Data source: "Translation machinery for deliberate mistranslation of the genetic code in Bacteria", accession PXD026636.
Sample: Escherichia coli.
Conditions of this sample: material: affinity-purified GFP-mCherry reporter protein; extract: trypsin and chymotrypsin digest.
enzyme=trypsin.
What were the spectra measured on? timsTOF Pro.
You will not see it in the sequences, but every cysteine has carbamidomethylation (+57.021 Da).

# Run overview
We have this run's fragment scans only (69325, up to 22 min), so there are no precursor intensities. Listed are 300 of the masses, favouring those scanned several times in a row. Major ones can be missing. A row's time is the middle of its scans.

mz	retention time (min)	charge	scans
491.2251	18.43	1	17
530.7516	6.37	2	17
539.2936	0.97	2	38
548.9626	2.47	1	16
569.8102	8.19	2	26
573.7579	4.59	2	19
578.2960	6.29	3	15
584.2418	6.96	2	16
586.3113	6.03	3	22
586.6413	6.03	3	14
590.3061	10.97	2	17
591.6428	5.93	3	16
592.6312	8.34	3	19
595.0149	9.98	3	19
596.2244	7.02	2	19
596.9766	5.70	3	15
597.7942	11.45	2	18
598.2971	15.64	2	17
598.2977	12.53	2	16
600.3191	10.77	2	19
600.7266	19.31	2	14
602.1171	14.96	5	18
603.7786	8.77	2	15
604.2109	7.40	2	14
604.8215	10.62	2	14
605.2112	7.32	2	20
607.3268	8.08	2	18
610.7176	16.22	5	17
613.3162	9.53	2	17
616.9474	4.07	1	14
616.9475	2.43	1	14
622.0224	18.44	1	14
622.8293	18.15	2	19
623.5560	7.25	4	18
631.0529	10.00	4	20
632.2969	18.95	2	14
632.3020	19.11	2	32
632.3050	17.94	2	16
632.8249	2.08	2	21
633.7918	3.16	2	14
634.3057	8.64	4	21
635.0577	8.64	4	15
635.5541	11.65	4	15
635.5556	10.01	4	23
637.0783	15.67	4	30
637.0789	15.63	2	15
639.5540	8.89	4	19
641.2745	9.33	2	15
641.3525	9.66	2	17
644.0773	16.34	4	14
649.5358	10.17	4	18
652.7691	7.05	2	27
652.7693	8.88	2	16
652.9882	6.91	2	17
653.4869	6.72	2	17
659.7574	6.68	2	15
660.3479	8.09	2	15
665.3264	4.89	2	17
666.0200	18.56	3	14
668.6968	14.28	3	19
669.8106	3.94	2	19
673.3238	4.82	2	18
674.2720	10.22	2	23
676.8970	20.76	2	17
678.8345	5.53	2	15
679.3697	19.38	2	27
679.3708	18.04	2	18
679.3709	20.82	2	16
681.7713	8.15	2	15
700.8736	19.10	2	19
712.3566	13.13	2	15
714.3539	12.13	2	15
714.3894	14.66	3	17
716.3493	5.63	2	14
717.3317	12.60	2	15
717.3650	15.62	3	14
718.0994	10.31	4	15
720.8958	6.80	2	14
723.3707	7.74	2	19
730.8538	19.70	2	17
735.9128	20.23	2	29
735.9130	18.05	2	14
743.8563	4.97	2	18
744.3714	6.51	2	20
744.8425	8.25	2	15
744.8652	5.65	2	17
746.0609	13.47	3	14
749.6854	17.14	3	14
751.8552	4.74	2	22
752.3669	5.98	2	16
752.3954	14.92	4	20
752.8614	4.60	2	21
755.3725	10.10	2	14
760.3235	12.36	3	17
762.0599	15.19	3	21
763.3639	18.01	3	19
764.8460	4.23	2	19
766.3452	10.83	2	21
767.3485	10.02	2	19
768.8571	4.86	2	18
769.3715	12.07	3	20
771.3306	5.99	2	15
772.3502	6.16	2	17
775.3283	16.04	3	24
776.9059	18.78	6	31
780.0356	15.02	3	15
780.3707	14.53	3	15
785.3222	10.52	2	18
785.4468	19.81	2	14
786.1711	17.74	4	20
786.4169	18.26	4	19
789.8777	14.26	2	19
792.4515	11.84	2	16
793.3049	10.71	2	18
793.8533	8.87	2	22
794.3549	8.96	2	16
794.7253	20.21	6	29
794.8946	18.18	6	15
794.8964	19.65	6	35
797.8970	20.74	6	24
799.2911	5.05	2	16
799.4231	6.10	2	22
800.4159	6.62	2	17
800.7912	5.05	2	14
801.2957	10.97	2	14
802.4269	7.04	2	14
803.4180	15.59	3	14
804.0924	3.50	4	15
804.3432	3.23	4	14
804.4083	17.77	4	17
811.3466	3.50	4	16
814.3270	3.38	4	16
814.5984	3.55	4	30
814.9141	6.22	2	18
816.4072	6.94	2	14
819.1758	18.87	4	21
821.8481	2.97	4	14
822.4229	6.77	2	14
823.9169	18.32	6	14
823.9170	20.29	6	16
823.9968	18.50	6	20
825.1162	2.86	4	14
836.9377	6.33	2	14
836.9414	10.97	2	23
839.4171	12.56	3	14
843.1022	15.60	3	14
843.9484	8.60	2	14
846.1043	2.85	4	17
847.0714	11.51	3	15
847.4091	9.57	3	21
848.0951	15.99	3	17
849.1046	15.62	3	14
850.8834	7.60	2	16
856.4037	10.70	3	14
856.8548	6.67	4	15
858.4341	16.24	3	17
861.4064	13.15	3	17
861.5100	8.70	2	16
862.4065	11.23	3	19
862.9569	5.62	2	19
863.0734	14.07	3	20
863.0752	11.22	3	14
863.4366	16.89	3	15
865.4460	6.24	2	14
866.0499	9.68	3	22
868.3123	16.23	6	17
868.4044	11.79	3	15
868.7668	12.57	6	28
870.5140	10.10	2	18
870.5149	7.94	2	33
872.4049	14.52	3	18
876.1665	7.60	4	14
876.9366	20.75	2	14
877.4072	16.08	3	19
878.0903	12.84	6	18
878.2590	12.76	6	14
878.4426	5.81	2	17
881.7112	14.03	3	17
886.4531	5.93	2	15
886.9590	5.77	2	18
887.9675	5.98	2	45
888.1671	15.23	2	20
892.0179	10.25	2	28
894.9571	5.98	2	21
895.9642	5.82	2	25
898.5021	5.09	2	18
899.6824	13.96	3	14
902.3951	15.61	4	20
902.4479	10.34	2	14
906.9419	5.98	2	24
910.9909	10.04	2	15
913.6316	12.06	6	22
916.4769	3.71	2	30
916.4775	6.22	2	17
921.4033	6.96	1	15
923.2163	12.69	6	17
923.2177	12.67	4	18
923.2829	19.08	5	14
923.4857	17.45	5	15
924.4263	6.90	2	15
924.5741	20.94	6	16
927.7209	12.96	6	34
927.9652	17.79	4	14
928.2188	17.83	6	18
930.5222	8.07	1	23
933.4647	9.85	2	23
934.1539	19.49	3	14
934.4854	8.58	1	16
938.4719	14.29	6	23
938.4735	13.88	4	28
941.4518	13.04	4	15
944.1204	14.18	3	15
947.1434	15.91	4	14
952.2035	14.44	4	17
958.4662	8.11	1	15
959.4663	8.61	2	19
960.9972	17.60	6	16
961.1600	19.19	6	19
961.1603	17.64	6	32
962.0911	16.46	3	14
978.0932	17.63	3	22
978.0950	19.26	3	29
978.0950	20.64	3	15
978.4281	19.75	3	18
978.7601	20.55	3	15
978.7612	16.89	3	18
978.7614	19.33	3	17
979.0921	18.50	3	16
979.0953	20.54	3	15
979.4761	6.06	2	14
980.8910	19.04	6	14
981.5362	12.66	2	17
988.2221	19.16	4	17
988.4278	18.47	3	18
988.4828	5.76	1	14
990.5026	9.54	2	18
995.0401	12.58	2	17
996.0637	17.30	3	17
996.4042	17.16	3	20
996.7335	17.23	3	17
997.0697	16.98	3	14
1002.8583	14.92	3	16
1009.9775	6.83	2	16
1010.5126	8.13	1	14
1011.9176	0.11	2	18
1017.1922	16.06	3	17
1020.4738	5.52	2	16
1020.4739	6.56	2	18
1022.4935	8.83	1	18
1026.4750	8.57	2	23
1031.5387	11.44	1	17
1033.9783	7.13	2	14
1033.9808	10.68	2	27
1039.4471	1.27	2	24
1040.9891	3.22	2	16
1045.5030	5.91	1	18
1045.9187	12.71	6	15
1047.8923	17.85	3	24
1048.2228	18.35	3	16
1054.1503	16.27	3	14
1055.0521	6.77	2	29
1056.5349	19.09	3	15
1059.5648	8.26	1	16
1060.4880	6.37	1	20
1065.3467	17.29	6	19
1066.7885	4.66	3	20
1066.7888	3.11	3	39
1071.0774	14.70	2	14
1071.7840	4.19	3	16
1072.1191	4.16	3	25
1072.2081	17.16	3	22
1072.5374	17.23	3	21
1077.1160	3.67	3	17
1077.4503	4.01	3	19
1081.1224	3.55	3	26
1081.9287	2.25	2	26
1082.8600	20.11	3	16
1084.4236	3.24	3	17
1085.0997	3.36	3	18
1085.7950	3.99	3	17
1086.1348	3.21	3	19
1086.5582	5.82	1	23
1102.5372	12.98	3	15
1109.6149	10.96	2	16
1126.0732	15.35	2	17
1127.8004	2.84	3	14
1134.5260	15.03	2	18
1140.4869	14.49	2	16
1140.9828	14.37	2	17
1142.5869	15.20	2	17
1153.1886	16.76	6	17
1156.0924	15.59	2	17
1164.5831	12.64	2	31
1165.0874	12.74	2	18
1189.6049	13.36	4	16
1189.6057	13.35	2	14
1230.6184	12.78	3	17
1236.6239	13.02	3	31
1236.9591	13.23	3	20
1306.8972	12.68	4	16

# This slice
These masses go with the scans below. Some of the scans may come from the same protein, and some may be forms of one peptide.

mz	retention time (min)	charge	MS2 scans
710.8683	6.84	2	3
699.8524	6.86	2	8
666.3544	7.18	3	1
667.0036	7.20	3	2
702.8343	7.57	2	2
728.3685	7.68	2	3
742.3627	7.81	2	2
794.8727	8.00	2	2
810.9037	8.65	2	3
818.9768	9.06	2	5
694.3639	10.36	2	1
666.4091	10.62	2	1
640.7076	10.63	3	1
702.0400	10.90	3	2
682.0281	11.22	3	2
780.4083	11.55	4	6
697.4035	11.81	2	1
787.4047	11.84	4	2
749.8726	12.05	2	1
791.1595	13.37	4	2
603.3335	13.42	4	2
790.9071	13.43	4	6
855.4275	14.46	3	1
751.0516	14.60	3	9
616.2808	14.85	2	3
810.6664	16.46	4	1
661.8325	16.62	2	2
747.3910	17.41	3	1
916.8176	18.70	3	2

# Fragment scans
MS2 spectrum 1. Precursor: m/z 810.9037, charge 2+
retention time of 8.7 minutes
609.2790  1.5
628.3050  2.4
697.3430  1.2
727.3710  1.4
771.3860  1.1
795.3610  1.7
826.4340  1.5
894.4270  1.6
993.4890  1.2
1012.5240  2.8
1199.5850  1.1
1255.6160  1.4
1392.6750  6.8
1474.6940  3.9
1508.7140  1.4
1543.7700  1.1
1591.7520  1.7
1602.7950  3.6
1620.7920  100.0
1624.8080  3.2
Candidate sequences:
1) LDHGWWVVSHEQK [99%]
Ions assigned: 1620.7920: p, 1392.6750: y11, 1474.6940: b12, 1012.5240: y8, 628.3050: y5, 795.3610: b6, 894.4270: b7, 609.2790: b5, 826.4340: y7, 727.3710: y6, 1255.6160: y10, 993.4890: b8, 1199.5850: b10-18

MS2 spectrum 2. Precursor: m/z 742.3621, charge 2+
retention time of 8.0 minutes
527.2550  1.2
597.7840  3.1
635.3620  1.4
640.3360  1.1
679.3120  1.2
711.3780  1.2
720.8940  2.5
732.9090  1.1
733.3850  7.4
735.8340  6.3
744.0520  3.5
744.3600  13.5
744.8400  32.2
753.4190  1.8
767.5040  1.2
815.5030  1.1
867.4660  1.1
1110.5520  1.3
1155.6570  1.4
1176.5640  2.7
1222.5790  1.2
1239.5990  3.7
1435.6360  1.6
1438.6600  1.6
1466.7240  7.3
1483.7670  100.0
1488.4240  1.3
Candidate sequences:
1) MLEDQNLIS(fo)AHGK [30%]
2) MLEDQNLISAHGK(fo) [5%]
The doubt is over which residue is modified.
Ions assigned (first sequence): 1239.5990: y11, 753.4190: y7, 1110.5520: y10, 527.2550: y5, 1222.5790: y11-17, 867.4660: y8, 640.3360: y6

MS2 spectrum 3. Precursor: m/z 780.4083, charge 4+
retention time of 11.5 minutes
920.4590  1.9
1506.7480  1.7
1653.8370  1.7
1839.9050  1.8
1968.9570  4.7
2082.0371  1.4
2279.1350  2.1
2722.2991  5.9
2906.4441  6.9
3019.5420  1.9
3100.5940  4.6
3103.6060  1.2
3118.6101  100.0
Candidate sequences:
1) VLGKPQTDPTLEWFLSHCHIHKYPSK [90%]
Ions assigned: 3118.6101: p, 2906.4441: y24, 1968.9570: y15, 920.4590: y14^2, 3019.5420: y25, 1839.9050: y14, 1506.7480: y12, 1653.8370: y13, 2082.0371: y16

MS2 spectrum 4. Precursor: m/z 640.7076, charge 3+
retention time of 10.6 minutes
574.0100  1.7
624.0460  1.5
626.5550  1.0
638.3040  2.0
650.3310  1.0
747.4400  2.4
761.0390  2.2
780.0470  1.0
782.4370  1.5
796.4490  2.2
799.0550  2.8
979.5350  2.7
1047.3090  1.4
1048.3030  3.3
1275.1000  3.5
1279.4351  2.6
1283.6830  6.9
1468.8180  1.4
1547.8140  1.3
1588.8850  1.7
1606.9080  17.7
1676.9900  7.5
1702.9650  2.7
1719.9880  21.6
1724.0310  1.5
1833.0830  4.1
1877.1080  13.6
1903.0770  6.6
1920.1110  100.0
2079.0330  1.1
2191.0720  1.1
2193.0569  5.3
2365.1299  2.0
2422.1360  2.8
Candidate sequences:
1) (carb)-SLINTKIKPFKNQAFK [20%]
2) SLINTK(carb)IKPFKNQAFK [10%]
The doubt is over which residue is modified.
Ions assigned (first sequence): 1920.1110: p, 1676.9900: y14, 979.5350: y8, 796.4490: b7-17

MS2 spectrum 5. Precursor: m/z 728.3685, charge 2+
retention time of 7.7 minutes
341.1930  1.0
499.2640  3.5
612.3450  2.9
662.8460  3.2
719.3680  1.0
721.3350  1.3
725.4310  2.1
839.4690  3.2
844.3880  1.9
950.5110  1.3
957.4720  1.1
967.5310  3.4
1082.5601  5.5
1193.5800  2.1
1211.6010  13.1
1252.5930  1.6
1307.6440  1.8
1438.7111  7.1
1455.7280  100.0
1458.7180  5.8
Candidate sequences:
1) MLEDQNLISAHGK [99%]
Ions assigned: 1455.7280: p, 1211.6010: y11, 1082.5601: y10, 499.2640: y5, 967.5310: y9, 839.4690: y8, 662.8460: y12^2, 612.3450: y6, 725.4310: y7, 1193.5800: y11-18, 844.3880: b7, 1252.5930: b11, 950.5110: y9-17, 957.4720: b8, 719.3680: p-18^2, 341.1930: y3

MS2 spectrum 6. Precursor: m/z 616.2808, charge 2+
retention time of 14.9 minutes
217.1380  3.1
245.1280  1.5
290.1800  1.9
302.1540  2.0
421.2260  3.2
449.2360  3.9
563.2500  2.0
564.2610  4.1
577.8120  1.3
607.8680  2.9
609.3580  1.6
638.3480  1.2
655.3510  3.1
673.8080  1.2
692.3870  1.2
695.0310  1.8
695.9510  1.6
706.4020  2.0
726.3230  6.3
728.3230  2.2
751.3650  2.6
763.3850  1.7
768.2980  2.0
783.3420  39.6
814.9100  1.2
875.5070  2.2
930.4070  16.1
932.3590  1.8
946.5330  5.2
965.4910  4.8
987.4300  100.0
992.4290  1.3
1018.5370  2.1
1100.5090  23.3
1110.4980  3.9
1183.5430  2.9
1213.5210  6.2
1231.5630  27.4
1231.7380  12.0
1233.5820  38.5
Candidate sequences:
1) MLGFGYDWSR [99%]
Ions assigned: 987.4300: y8, 783.3420: y6, 1100.5090: y9, 930.4070: y7, 726.3230: y5, 217.1380: a2, 563.2500: y4, 302.1540: b3, 245.1280: b2

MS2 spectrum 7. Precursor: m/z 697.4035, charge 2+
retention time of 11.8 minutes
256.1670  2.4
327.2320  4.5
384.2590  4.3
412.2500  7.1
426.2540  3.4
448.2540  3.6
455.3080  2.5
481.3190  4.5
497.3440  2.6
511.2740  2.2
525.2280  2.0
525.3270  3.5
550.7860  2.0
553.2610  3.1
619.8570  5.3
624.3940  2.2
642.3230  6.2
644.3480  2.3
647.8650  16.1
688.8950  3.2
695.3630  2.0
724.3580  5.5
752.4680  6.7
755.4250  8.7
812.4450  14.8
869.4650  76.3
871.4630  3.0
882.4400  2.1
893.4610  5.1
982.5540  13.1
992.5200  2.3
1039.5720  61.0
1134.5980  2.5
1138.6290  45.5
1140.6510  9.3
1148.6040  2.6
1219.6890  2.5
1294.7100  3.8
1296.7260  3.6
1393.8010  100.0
Candidate sequences:
1) VGVVGIGGLGHMGIK [99%]
Ions assigned: 1393.8010: p, 869.4650: y9, 1039.5720: y11, 1138.6290: y12, 647.8650: y14^2, 812.4450: y8, 982.5540: y10, 755.4250: y7, 412.2500: b5, 752.4680: b9, 384.2590: a5, 1294.7100: y14, 448.2540: y4, 688.8950: p-17^2, 1134.5980: b13, 256.1670: b3

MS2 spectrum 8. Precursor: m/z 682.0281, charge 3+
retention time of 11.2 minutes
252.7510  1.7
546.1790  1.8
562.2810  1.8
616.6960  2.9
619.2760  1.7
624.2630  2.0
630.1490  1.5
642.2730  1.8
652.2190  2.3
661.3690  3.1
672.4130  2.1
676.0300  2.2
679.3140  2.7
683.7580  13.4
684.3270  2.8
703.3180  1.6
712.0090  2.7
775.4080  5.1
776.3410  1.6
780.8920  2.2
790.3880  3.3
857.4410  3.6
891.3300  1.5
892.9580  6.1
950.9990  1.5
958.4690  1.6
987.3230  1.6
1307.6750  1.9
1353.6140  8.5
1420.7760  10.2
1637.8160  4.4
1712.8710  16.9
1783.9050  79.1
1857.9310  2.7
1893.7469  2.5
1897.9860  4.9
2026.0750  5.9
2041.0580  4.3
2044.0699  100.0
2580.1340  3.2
Candidate sequences:
1) FLAYEALLEKYPQHHGK [90%]
Ions assigned: 2044.0699: p, 1783.9050: y15, 1712.8710: y14, 1420.7760: y12, 775.4080: y13^2, 1897.9860: b16, 676.0300: p-18^3, 562.2810: y9^2

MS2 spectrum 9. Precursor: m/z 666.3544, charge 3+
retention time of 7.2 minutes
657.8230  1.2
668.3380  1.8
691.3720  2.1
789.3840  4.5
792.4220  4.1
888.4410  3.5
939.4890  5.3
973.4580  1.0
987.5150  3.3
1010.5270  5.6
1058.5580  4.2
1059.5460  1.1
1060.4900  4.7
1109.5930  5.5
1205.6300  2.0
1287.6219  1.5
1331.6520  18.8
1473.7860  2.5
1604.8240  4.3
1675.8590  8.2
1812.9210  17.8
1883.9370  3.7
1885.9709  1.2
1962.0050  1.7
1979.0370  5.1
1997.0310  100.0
Candidate sequences:
1) LAHAMGAHVVAFTTSEAKR [99%]
Ions assigned: 1997.0310: p, 1812.9210: y17, 1675.8590: y16, 1010.5270: y9, 1109.5930: y10, 939.4890: y8, 789.3840: b8, 1604.8240: y15, 1058.5580: b11, 792.4220: y7, 1883.9370: y18, 987.5150: b10, 1473.7860: y14, 691.3720: y6, 1205.6300: b12

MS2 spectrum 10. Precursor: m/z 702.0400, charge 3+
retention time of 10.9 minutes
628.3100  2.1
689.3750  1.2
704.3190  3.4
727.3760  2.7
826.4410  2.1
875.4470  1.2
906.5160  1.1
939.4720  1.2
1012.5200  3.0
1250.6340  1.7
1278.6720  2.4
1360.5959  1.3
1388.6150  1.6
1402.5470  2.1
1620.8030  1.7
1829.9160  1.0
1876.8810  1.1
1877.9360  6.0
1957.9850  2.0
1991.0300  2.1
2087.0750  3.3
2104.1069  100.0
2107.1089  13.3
Against scan 1, this peptide measures about 483.31 Da heavier. The peaks in common include that scan's y5, y6, y7 and y8. Shifted by that mass: scan 1's b6 to 1278.6720 (b10 here), b12 to 1957.9850 (b16 here).
Candidate sequences:
1) IIEKLDHGWWVVSHEQK [99%]
Ions assigned: 2104.1069: p, 1877.9360: y15, 1012.5200: y8, 727.3760: y6, 1278.6720: b10, 1991.0300: y16, 628.3100: y5, 826.4410: y7, 1957.9850: b16, 1620.8030: y13, 689.3750: b11^2, 939.4720: y15^2, 906.5160: b8, 1829.9160: b15

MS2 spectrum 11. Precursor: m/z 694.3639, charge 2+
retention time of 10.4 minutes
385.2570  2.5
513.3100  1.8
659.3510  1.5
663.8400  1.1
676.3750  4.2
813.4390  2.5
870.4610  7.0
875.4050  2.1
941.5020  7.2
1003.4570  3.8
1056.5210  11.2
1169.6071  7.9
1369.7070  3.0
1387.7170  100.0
Candidate sequences:
1) AFLDAGHYQPLR [99%]
Ions assigned: 1387.7170: p, 1056.5210: y9, 1169.6071: y10, 941.5020: y8, 870.4610: y7, 676.3750: y5, 1003.4570: b9, 385.2570: y3, 813.4390: y6, 875.4050: b8, 513.3100: y4, 659.3510: y5-17

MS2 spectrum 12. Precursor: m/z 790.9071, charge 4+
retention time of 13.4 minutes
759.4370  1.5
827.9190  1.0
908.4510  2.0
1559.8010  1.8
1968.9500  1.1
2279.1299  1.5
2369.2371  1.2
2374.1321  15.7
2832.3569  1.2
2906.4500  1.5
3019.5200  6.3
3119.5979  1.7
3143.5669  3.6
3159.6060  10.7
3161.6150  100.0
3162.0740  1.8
Against scan 3, the neutral mass is about 42.00 Da heavier. The peaks in common include that scan's y15, y24 and y25.
Candidate sequences:
1) (ac)-VLGKPQTDPTLEWFLSHCHIHKYPSK [55%]
Ions assigned: 3019.5200: y25, 2906.4500: y24, 2832.3569: y23-17, 1968.9500: y15, 827.9190: b14^2

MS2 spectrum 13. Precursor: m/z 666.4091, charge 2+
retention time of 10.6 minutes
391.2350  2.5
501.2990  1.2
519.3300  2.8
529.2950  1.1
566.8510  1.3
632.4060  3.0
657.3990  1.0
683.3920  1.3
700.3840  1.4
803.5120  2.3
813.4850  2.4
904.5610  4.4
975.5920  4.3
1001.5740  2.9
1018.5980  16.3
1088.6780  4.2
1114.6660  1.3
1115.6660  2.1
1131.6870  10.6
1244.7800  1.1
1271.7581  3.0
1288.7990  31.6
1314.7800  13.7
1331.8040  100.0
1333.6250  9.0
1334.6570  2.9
Candidate sequences:
1) SLINTK(carb)IKPFK [90%]
Ions assigned: 1331.8040: p, 1018.5980: y8, 1131.6870: y9, 904.5610: y7, 632.4060: y5, 1001.5740: y8-17, 519.3300: y4, 391.2350: y3, 813.4850: b7, 803.5120: y6, 1114.6660: y9-17, 501.2990: y8-17^2, 1244.7800: y10, 529.2950: b5, 657.3990: p-18^2

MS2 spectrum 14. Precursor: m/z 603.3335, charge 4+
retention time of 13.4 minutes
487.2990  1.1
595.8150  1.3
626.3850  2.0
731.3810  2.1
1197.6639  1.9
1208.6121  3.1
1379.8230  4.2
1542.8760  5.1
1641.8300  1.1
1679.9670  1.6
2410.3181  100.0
Candidate sequences:
1) RAFLDAGHYQPLRDAIVAQLR [90%]
Ions assigned: 2410.3181: p, 1542.8760: y13, 1379.8230: y12, 731.3810: b7, 626.3850: y11^2, 1679.9670: y14, 487.2990: y4

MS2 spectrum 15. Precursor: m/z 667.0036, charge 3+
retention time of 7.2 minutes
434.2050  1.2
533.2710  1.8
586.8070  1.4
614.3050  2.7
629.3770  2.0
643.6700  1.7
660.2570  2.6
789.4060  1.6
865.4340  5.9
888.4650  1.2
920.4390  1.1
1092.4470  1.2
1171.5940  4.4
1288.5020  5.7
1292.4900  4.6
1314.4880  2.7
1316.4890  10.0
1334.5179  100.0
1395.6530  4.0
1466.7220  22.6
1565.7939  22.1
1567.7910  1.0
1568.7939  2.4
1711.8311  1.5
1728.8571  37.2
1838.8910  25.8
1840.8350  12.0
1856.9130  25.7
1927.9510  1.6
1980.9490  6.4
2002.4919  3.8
Candidate sequences:
1) AAQYVASHPGEVCPAKWK [99%]
Ions assigned: 1728.8571: y15, 1838.8910: y16-18, 1856.9130: y16, 1466.7220: y13, 1565.7939: y14, 1171.5940: y10, 629.3770: y5, 533.2710: b5, 1927.9510: y17, 789.4060: y6, 1711.8311: y15-17, 434.2050: b4, 920.4390: y16-17^2

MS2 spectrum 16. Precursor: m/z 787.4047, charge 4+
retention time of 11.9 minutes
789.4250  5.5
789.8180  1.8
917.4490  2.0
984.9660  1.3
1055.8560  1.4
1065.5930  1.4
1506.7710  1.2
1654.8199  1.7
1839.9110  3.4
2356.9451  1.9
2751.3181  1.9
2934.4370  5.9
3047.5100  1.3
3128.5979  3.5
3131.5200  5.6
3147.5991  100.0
Candidate sequences:
1) VLGKPQT(fo)DPTLEWFLSHCHIHKYPSK [15%]
2) VLGKPQTDPT(fo)LEWFLSHCHIHKYPSK [15%]
3) VLGK(fo)PQTDPTLEWFLSHCHIHKYPSK [5%]
The doubt is over which residue is modified.
Ions assigned (first sequence): 2934.4370: y24, 1839.9110: y14, 3047.5100: y25, 984.9660: y15^2, 1506.7710: y12

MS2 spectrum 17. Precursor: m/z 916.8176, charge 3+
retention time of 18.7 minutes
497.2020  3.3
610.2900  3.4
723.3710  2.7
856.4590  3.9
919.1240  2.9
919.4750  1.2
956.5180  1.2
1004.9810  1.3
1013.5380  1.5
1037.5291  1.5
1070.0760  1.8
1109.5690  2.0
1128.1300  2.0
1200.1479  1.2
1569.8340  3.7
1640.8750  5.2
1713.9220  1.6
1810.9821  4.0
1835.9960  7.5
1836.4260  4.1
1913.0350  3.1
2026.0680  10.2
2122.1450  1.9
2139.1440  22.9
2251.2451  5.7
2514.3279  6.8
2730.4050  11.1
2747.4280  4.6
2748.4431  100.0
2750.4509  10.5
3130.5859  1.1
Candidate sequences:
1) SFDFILNTVAAPHNLDDFTTLLKR [90%]
Ions assigned: 2748.4431: p, 2139.1440: y19, 2026.0680: y18, 2514.3279: y22, 1810.9821: y16, 856.4590: y15^2, 1569.8340: y13, 610.2900: b5, 497.2020: b4, 723.3710: b6, 2122.1450: y19-17, 1070.0760: y19^2, 1013.5380: y18^2, 1037.5291: b9, 1200.1479: y21^2, 956.5180: y17^2

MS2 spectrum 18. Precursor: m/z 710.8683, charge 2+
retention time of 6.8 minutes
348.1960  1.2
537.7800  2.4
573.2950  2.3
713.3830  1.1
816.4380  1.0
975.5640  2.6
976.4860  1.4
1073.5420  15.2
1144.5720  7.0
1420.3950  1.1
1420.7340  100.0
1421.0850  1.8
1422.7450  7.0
Candidate sequences:
1) IYAPCKAEELAR [90%]
Ions assigned: 1420.7340: p, 1073.5420: y9, 1144.5720: y10, 976.4860: y8, 348.1960: b3

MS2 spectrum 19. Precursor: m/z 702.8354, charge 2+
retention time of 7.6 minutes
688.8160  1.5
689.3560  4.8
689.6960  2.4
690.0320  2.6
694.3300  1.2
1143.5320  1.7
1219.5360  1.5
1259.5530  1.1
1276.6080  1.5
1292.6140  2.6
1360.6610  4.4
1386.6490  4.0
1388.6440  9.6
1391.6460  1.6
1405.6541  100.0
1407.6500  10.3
Candidate sequences: unidentified

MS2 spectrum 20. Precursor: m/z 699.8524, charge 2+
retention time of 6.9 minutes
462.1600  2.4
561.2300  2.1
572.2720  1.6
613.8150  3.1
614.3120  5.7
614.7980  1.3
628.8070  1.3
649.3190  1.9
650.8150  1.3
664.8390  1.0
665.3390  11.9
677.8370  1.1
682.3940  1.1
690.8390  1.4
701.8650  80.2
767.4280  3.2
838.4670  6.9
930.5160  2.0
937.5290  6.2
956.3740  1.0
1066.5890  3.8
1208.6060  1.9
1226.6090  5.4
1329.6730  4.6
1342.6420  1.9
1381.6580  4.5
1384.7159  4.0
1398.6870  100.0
Candidate sequences:
1) TACEVAEISYKK [90%]
Ions assigned: 1398.6870: p, 838.4670: y7, 937.5290: y8, 1226.6090: y10, 1066.5890: y9, 767.4280: y6, 613.8150: y10^2, 462.1600: b4, 561.2300: b5, 1208.6060: y10-18, 649.3190: y11^2, 690.8390: p-18^2

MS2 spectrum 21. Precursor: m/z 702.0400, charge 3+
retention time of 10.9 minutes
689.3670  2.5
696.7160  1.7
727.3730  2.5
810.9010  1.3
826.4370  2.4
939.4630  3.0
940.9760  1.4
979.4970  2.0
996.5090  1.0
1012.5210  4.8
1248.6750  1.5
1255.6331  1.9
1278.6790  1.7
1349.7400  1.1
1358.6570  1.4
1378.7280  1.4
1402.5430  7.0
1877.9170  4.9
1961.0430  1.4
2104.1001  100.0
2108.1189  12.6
Same precursor as scan 10 and at about the same time. Shared peaks include that scan's b10, b11^2, y6, y7, y8, y15 and y15^2.
Candidate sequences:
1) IIEKLDHGWWVVSHEQK [90%]
Ions assigned: 2104.1001: p, 1877.9170: y15, 1012.5210: y8, 939.4630: y15^2, 727.3730: y6, 689.3670: b11^2, 826.4370: y7, 979.4970: b16^2, 1255.6331: y10, 1278.6790: b10, 810.9010: y13^2

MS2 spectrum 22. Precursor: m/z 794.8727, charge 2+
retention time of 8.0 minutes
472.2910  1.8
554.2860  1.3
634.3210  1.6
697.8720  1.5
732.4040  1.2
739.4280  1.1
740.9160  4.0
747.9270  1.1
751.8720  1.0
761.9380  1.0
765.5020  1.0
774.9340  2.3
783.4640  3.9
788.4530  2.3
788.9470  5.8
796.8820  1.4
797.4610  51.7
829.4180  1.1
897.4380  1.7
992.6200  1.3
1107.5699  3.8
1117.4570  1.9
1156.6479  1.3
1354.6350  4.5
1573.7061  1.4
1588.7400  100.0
Candidate sequences:
1) SFSCPLCHQPLSR [90%]
Ions assigned: 1588.7400: p, 1354.6350: y11, 1107.5699: y9, 1117.4570: b9, 472.2910: y4, 897.4380: y7, 554.2860: y9^2

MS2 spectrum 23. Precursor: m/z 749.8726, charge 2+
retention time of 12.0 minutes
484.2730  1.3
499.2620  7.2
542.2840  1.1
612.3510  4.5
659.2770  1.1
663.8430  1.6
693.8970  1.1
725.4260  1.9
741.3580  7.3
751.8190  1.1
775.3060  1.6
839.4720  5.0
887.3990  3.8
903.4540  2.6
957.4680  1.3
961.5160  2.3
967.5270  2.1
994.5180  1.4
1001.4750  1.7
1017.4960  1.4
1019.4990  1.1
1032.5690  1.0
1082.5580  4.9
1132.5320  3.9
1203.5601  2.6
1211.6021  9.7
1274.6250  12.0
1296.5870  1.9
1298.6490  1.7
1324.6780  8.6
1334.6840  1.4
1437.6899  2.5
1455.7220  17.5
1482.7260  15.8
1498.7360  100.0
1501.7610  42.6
Against scan 5, the neutral mass is about 43.01 Da heavier. Shared peaks include that scan's y5, y6, y7, y8, y9, y10 and y11. Moved by the same mass: that scan's b7 to 887.3990.
Candidate sequences:
1) (carb)-MLEDQNLISAHGK [85%]
Ions assigned: 1498.7360: p, 1211.6021: y11, 1324.6780: y12, 741.3580: p-17^2, 499.2620: y5, 839.4720: y8, 1082.5580: y10, 612.3510: y6, 887.3990: b7, 967.5270: y9, 725.4260: y7, 484.2730: y9^2

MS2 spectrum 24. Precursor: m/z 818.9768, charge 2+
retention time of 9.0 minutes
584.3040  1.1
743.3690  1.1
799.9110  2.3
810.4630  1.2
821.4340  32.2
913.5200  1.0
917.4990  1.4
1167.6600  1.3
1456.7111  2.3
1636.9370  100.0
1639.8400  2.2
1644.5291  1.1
Candidate sequences:
1) LKLDHLGKEVLESR [60%]
Ions assigned: 1636.9370: p, 917.4990: y8, 1167.6600: y10, 810.4630: p-17^2

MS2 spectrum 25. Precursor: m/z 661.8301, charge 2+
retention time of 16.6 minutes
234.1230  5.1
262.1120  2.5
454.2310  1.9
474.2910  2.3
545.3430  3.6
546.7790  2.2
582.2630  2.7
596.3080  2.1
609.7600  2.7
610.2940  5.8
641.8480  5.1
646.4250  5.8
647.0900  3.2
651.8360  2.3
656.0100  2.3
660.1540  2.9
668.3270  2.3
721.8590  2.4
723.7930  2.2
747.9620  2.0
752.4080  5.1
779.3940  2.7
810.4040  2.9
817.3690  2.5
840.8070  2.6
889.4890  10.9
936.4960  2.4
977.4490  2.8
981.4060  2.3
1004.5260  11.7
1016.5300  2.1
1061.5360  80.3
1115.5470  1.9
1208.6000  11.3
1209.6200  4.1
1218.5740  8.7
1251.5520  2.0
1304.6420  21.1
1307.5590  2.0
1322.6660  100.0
Candidate sequences:
1) NFGS(fo)GWTWLVK [90%]
Ions assigned: 1061.5360: y9, 1004.5260: y8, 1208.6000: y10, 889.4890: y7, 234.1230: a2, 545.3430: y4

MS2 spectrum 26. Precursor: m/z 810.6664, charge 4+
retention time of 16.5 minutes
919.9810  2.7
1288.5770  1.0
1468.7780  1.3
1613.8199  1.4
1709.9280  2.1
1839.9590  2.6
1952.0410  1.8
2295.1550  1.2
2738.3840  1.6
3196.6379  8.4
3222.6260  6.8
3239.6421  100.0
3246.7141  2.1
Candidate sequences:
1) DYEFASKYGLNIKPVILAADGSEPDLSQQA [50%]
Ions assigned: 919.9810: b16^2, 1952.0410: b17, 1613.8199: y16, 1288.5770: b11

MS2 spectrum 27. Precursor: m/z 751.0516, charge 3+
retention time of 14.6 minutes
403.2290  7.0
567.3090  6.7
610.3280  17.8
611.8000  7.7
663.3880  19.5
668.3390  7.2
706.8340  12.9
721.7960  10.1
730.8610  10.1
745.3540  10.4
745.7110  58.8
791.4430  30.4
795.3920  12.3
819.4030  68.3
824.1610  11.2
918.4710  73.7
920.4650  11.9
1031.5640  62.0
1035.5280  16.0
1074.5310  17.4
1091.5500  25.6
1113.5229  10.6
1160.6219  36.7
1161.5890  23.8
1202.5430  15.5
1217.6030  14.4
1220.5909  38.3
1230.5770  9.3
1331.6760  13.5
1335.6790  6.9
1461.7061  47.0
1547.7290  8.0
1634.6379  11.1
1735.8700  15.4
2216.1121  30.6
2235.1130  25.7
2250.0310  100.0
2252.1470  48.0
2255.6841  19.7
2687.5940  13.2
Candidate sequences:
1) LGGTSGFIGRVGDDPFGALMQR [40%]
2) YDMAVPLNLSERSARQSTGR [15%]
More than one sequence is compatible with the scan.
Ions assigned (first sequence): 918.4710: y17^2, 1461.7061: y13, 1217.6030: b13, 706.8340: b15-17^2

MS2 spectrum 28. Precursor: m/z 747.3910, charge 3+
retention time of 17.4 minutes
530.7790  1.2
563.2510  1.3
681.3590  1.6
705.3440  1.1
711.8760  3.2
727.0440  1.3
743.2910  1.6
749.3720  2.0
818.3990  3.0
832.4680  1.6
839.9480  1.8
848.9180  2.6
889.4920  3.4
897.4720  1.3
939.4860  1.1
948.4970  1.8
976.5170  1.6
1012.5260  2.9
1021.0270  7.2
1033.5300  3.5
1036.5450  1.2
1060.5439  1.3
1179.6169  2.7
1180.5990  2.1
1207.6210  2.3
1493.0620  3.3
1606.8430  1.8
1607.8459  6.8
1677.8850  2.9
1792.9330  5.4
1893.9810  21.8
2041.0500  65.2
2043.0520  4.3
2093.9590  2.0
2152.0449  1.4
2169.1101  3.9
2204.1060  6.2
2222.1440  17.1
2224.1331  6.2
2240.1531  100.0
Candidate sequences:
1) AQFTDAAIKNFGSGWTWLVK [99%]
Ions assigned: 2240.1531: p, 2041.0500: y18, 1893.9810: y17, 1021.0270: y18^2, 1792.9330: y16, 2169.1101: y19, 1033.5300: y9, 889.4920: y7, 711.8760: y12^2, 818.3990: b8, 1012.5260: y18-17^2, 1677.8850: y15, 1179.6169: a11, 1207.6210: b11, 1180.5990: y10, 1606.8430: y14, 976.5170: y8, 832.4680: y6, 2152.0449: y19-17, 1060.5439: b10, 563.2510: b5, 530.7790: b10^2

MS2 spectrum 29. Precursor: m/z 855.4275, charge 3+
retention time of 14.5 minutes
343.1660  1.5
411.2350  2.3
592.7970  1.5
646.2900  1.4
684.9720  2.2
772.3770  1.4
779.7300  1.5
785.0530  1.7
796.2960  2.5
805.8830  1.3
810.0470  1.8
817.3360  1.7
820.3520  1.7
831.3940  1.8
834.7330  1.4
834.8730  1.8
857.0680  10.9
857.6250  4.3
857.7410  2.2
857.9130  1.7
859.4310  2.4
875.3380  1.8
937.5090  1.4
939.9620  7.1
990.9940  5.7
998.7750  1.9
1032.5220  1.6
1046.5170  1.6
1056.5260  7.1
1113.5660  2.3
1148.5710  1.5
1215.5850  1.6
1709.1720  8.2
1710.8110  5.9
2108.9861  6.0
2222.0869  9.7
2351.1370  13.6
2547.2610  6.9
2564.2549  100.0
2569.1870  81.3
Candidate sequences:
1) VNEIETYMDGVHLICTTAKVDR [60%]
Ions assigned: 2564.2549: p, 2351.1370: y20, 2222.0869: y19, 939.9620: y16^2, 2108.9861: y18, 831.3940: b7-18, 1046.5170: y9-17

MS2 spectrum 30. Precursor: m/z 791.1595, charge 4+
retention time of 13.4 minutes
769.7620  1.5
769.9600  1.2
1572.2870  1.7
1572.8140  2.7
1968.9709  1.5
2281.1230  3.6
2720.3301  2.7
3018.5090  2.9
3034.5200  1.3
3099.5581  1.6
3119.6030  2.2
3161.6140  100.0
Candidate sequences:
1) (carb)-VLGKPQTDPTLEWFLSHCHIHKYPSK [20%]
2) VLGK(carb)PQTDPTLEWFLSHCHIHKYPSK [10%]
The doubt is over which residue is modified.
Ions assigned (first sequence): 3161.6140: p, 1968.9709: y15

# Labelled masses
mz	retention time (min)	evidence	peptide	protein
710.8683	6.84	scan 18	IYAPCKAEELAR	rlmA
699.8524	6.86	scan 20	TACEVAEISYKK	crp
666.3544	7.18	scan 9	LAHAMGAHVVAFTTSEAKR	yahK
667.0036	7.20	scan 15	AAQYVASHPGEVCPAKWK	ahpC
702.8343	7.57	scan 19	not assigned	-
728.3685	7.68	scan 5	MLEDQNLISAHGK	crp
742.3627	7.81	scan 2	MLEDQNLIS(fo)AHGK (only a guess)	crp, if the peptide is right
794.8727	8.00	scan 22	SFSCPLCHQPLSR	rlmA
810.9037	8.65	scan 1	LDHGWWVVSHEQK	nudC
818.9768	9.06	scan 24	LKLDHLGKEVLESR (uncertain)	sdhA, if the peptide is right
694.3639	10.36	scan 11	AFLDAGHYQPLR	rlmA
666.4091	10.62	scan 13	SLINTK(carb)IKPFK	ahpC
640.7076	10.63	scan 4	(carb)-SLINTKIKPFKNQAFK (only a guess)	ahpC, if the peptide is right
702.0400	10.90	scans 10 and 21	IIEKLDHGWWVVSHEQK	nudC
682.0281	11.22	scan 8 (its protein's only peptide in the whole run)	FLAYEALLEKYPQHHGK	otsA (rests on one peptide)
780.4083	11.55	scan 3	VLGKPQTDPTLEWFLSHCHIHKYPSK	crp
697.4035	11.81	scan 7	VGVVGIGGLGHMGIK	yahK
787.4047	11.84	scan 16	VLGKPQT(fo)DPTLEWFLSHCHIHKYPSK (only a guess)	crp, if the peptide is right
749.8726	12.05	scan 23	(carb)-MLEDQNLISAHGK	crp
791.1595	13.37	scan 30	(carb)-VLGKPQTDPTLEWFLSHCHIHKYPSK (only a guess)	crp, if the peptide is right
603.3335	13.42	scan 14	RAFLDAGHYQPLRDAIVAQLR	rlmA
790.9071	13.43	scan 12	(ac)-VLGKPQTDPTLEWFLSHCHIHKYPSK (uncertain)	crp, if the peptide is right
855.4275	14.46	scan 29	VNEIETYMDGVHLICTTAKVDR (uncertain)	gatB, if the peptide is right
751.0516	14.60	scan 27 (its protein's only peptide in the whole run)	LGGTSGFIGRVGDDPFGALMQR (only a guess)	D-fructokinase (Q8X4G4), if the peptide is right (rests on one peptide)
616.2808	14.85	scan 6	MLGFGYDWSR	leuS
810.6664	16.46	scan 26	DYEFASKYGLNIKPVILAADGSEPDLSQQA (uncertain)	leuS, if the peptide is right
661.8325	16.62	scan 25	NFGS(fo)GWTWLVK	sodB
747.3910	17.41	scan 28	AQFTDAAIKNFGSGWTWLVK	sodB
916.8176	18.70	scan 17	SFDFILNTVAAPHNLDDFTTLLKR	yahK

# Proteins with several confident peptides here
- Scans 1, 10 and 21: 2 peptides of NAD-capped RNA hydrolase NudC (nudC, Q8X6X7). These scans cover residues 4-20 of its 257 residues.
- Scans 3, 5, 20 and 23: 3 peptides of cAMP-activated global transcriptional regulator CRP (crp, P0ACK0). These scans cover residues 2-27, 91-102 and 190-202 of its 210 residues. Scans 2, 12, 16 and 30 may belong here too.
- Scans 7, 9 and 17: 3 peptides of Aldehyde reductase YahK (yahK, P75691). These scans cover residues 178-211 and 237-260 of its 349 residues.
- Scans 11, 14, 18 and 22: 4 peptides of 23S rRNA (guanine(745)-N(1))-methyltransferase (rlmA, P36999). These scans cover residues 2-14, 59-79 and 155-166 of its 269 residues.
- Scans 13 and 15: 2 peptides of Alkyl hydroperoxide reductase C (ahpC, P0AE10). These scans cover residues 2-12 and 154-171 of its 187 residues. Scan 4 may belong here too.
- Scans 25 and 28: 2 peptides of Superoxide dismutase [Fe] (sodB, P0AGD5). These scans cover residues 109-128 of its 193 residues.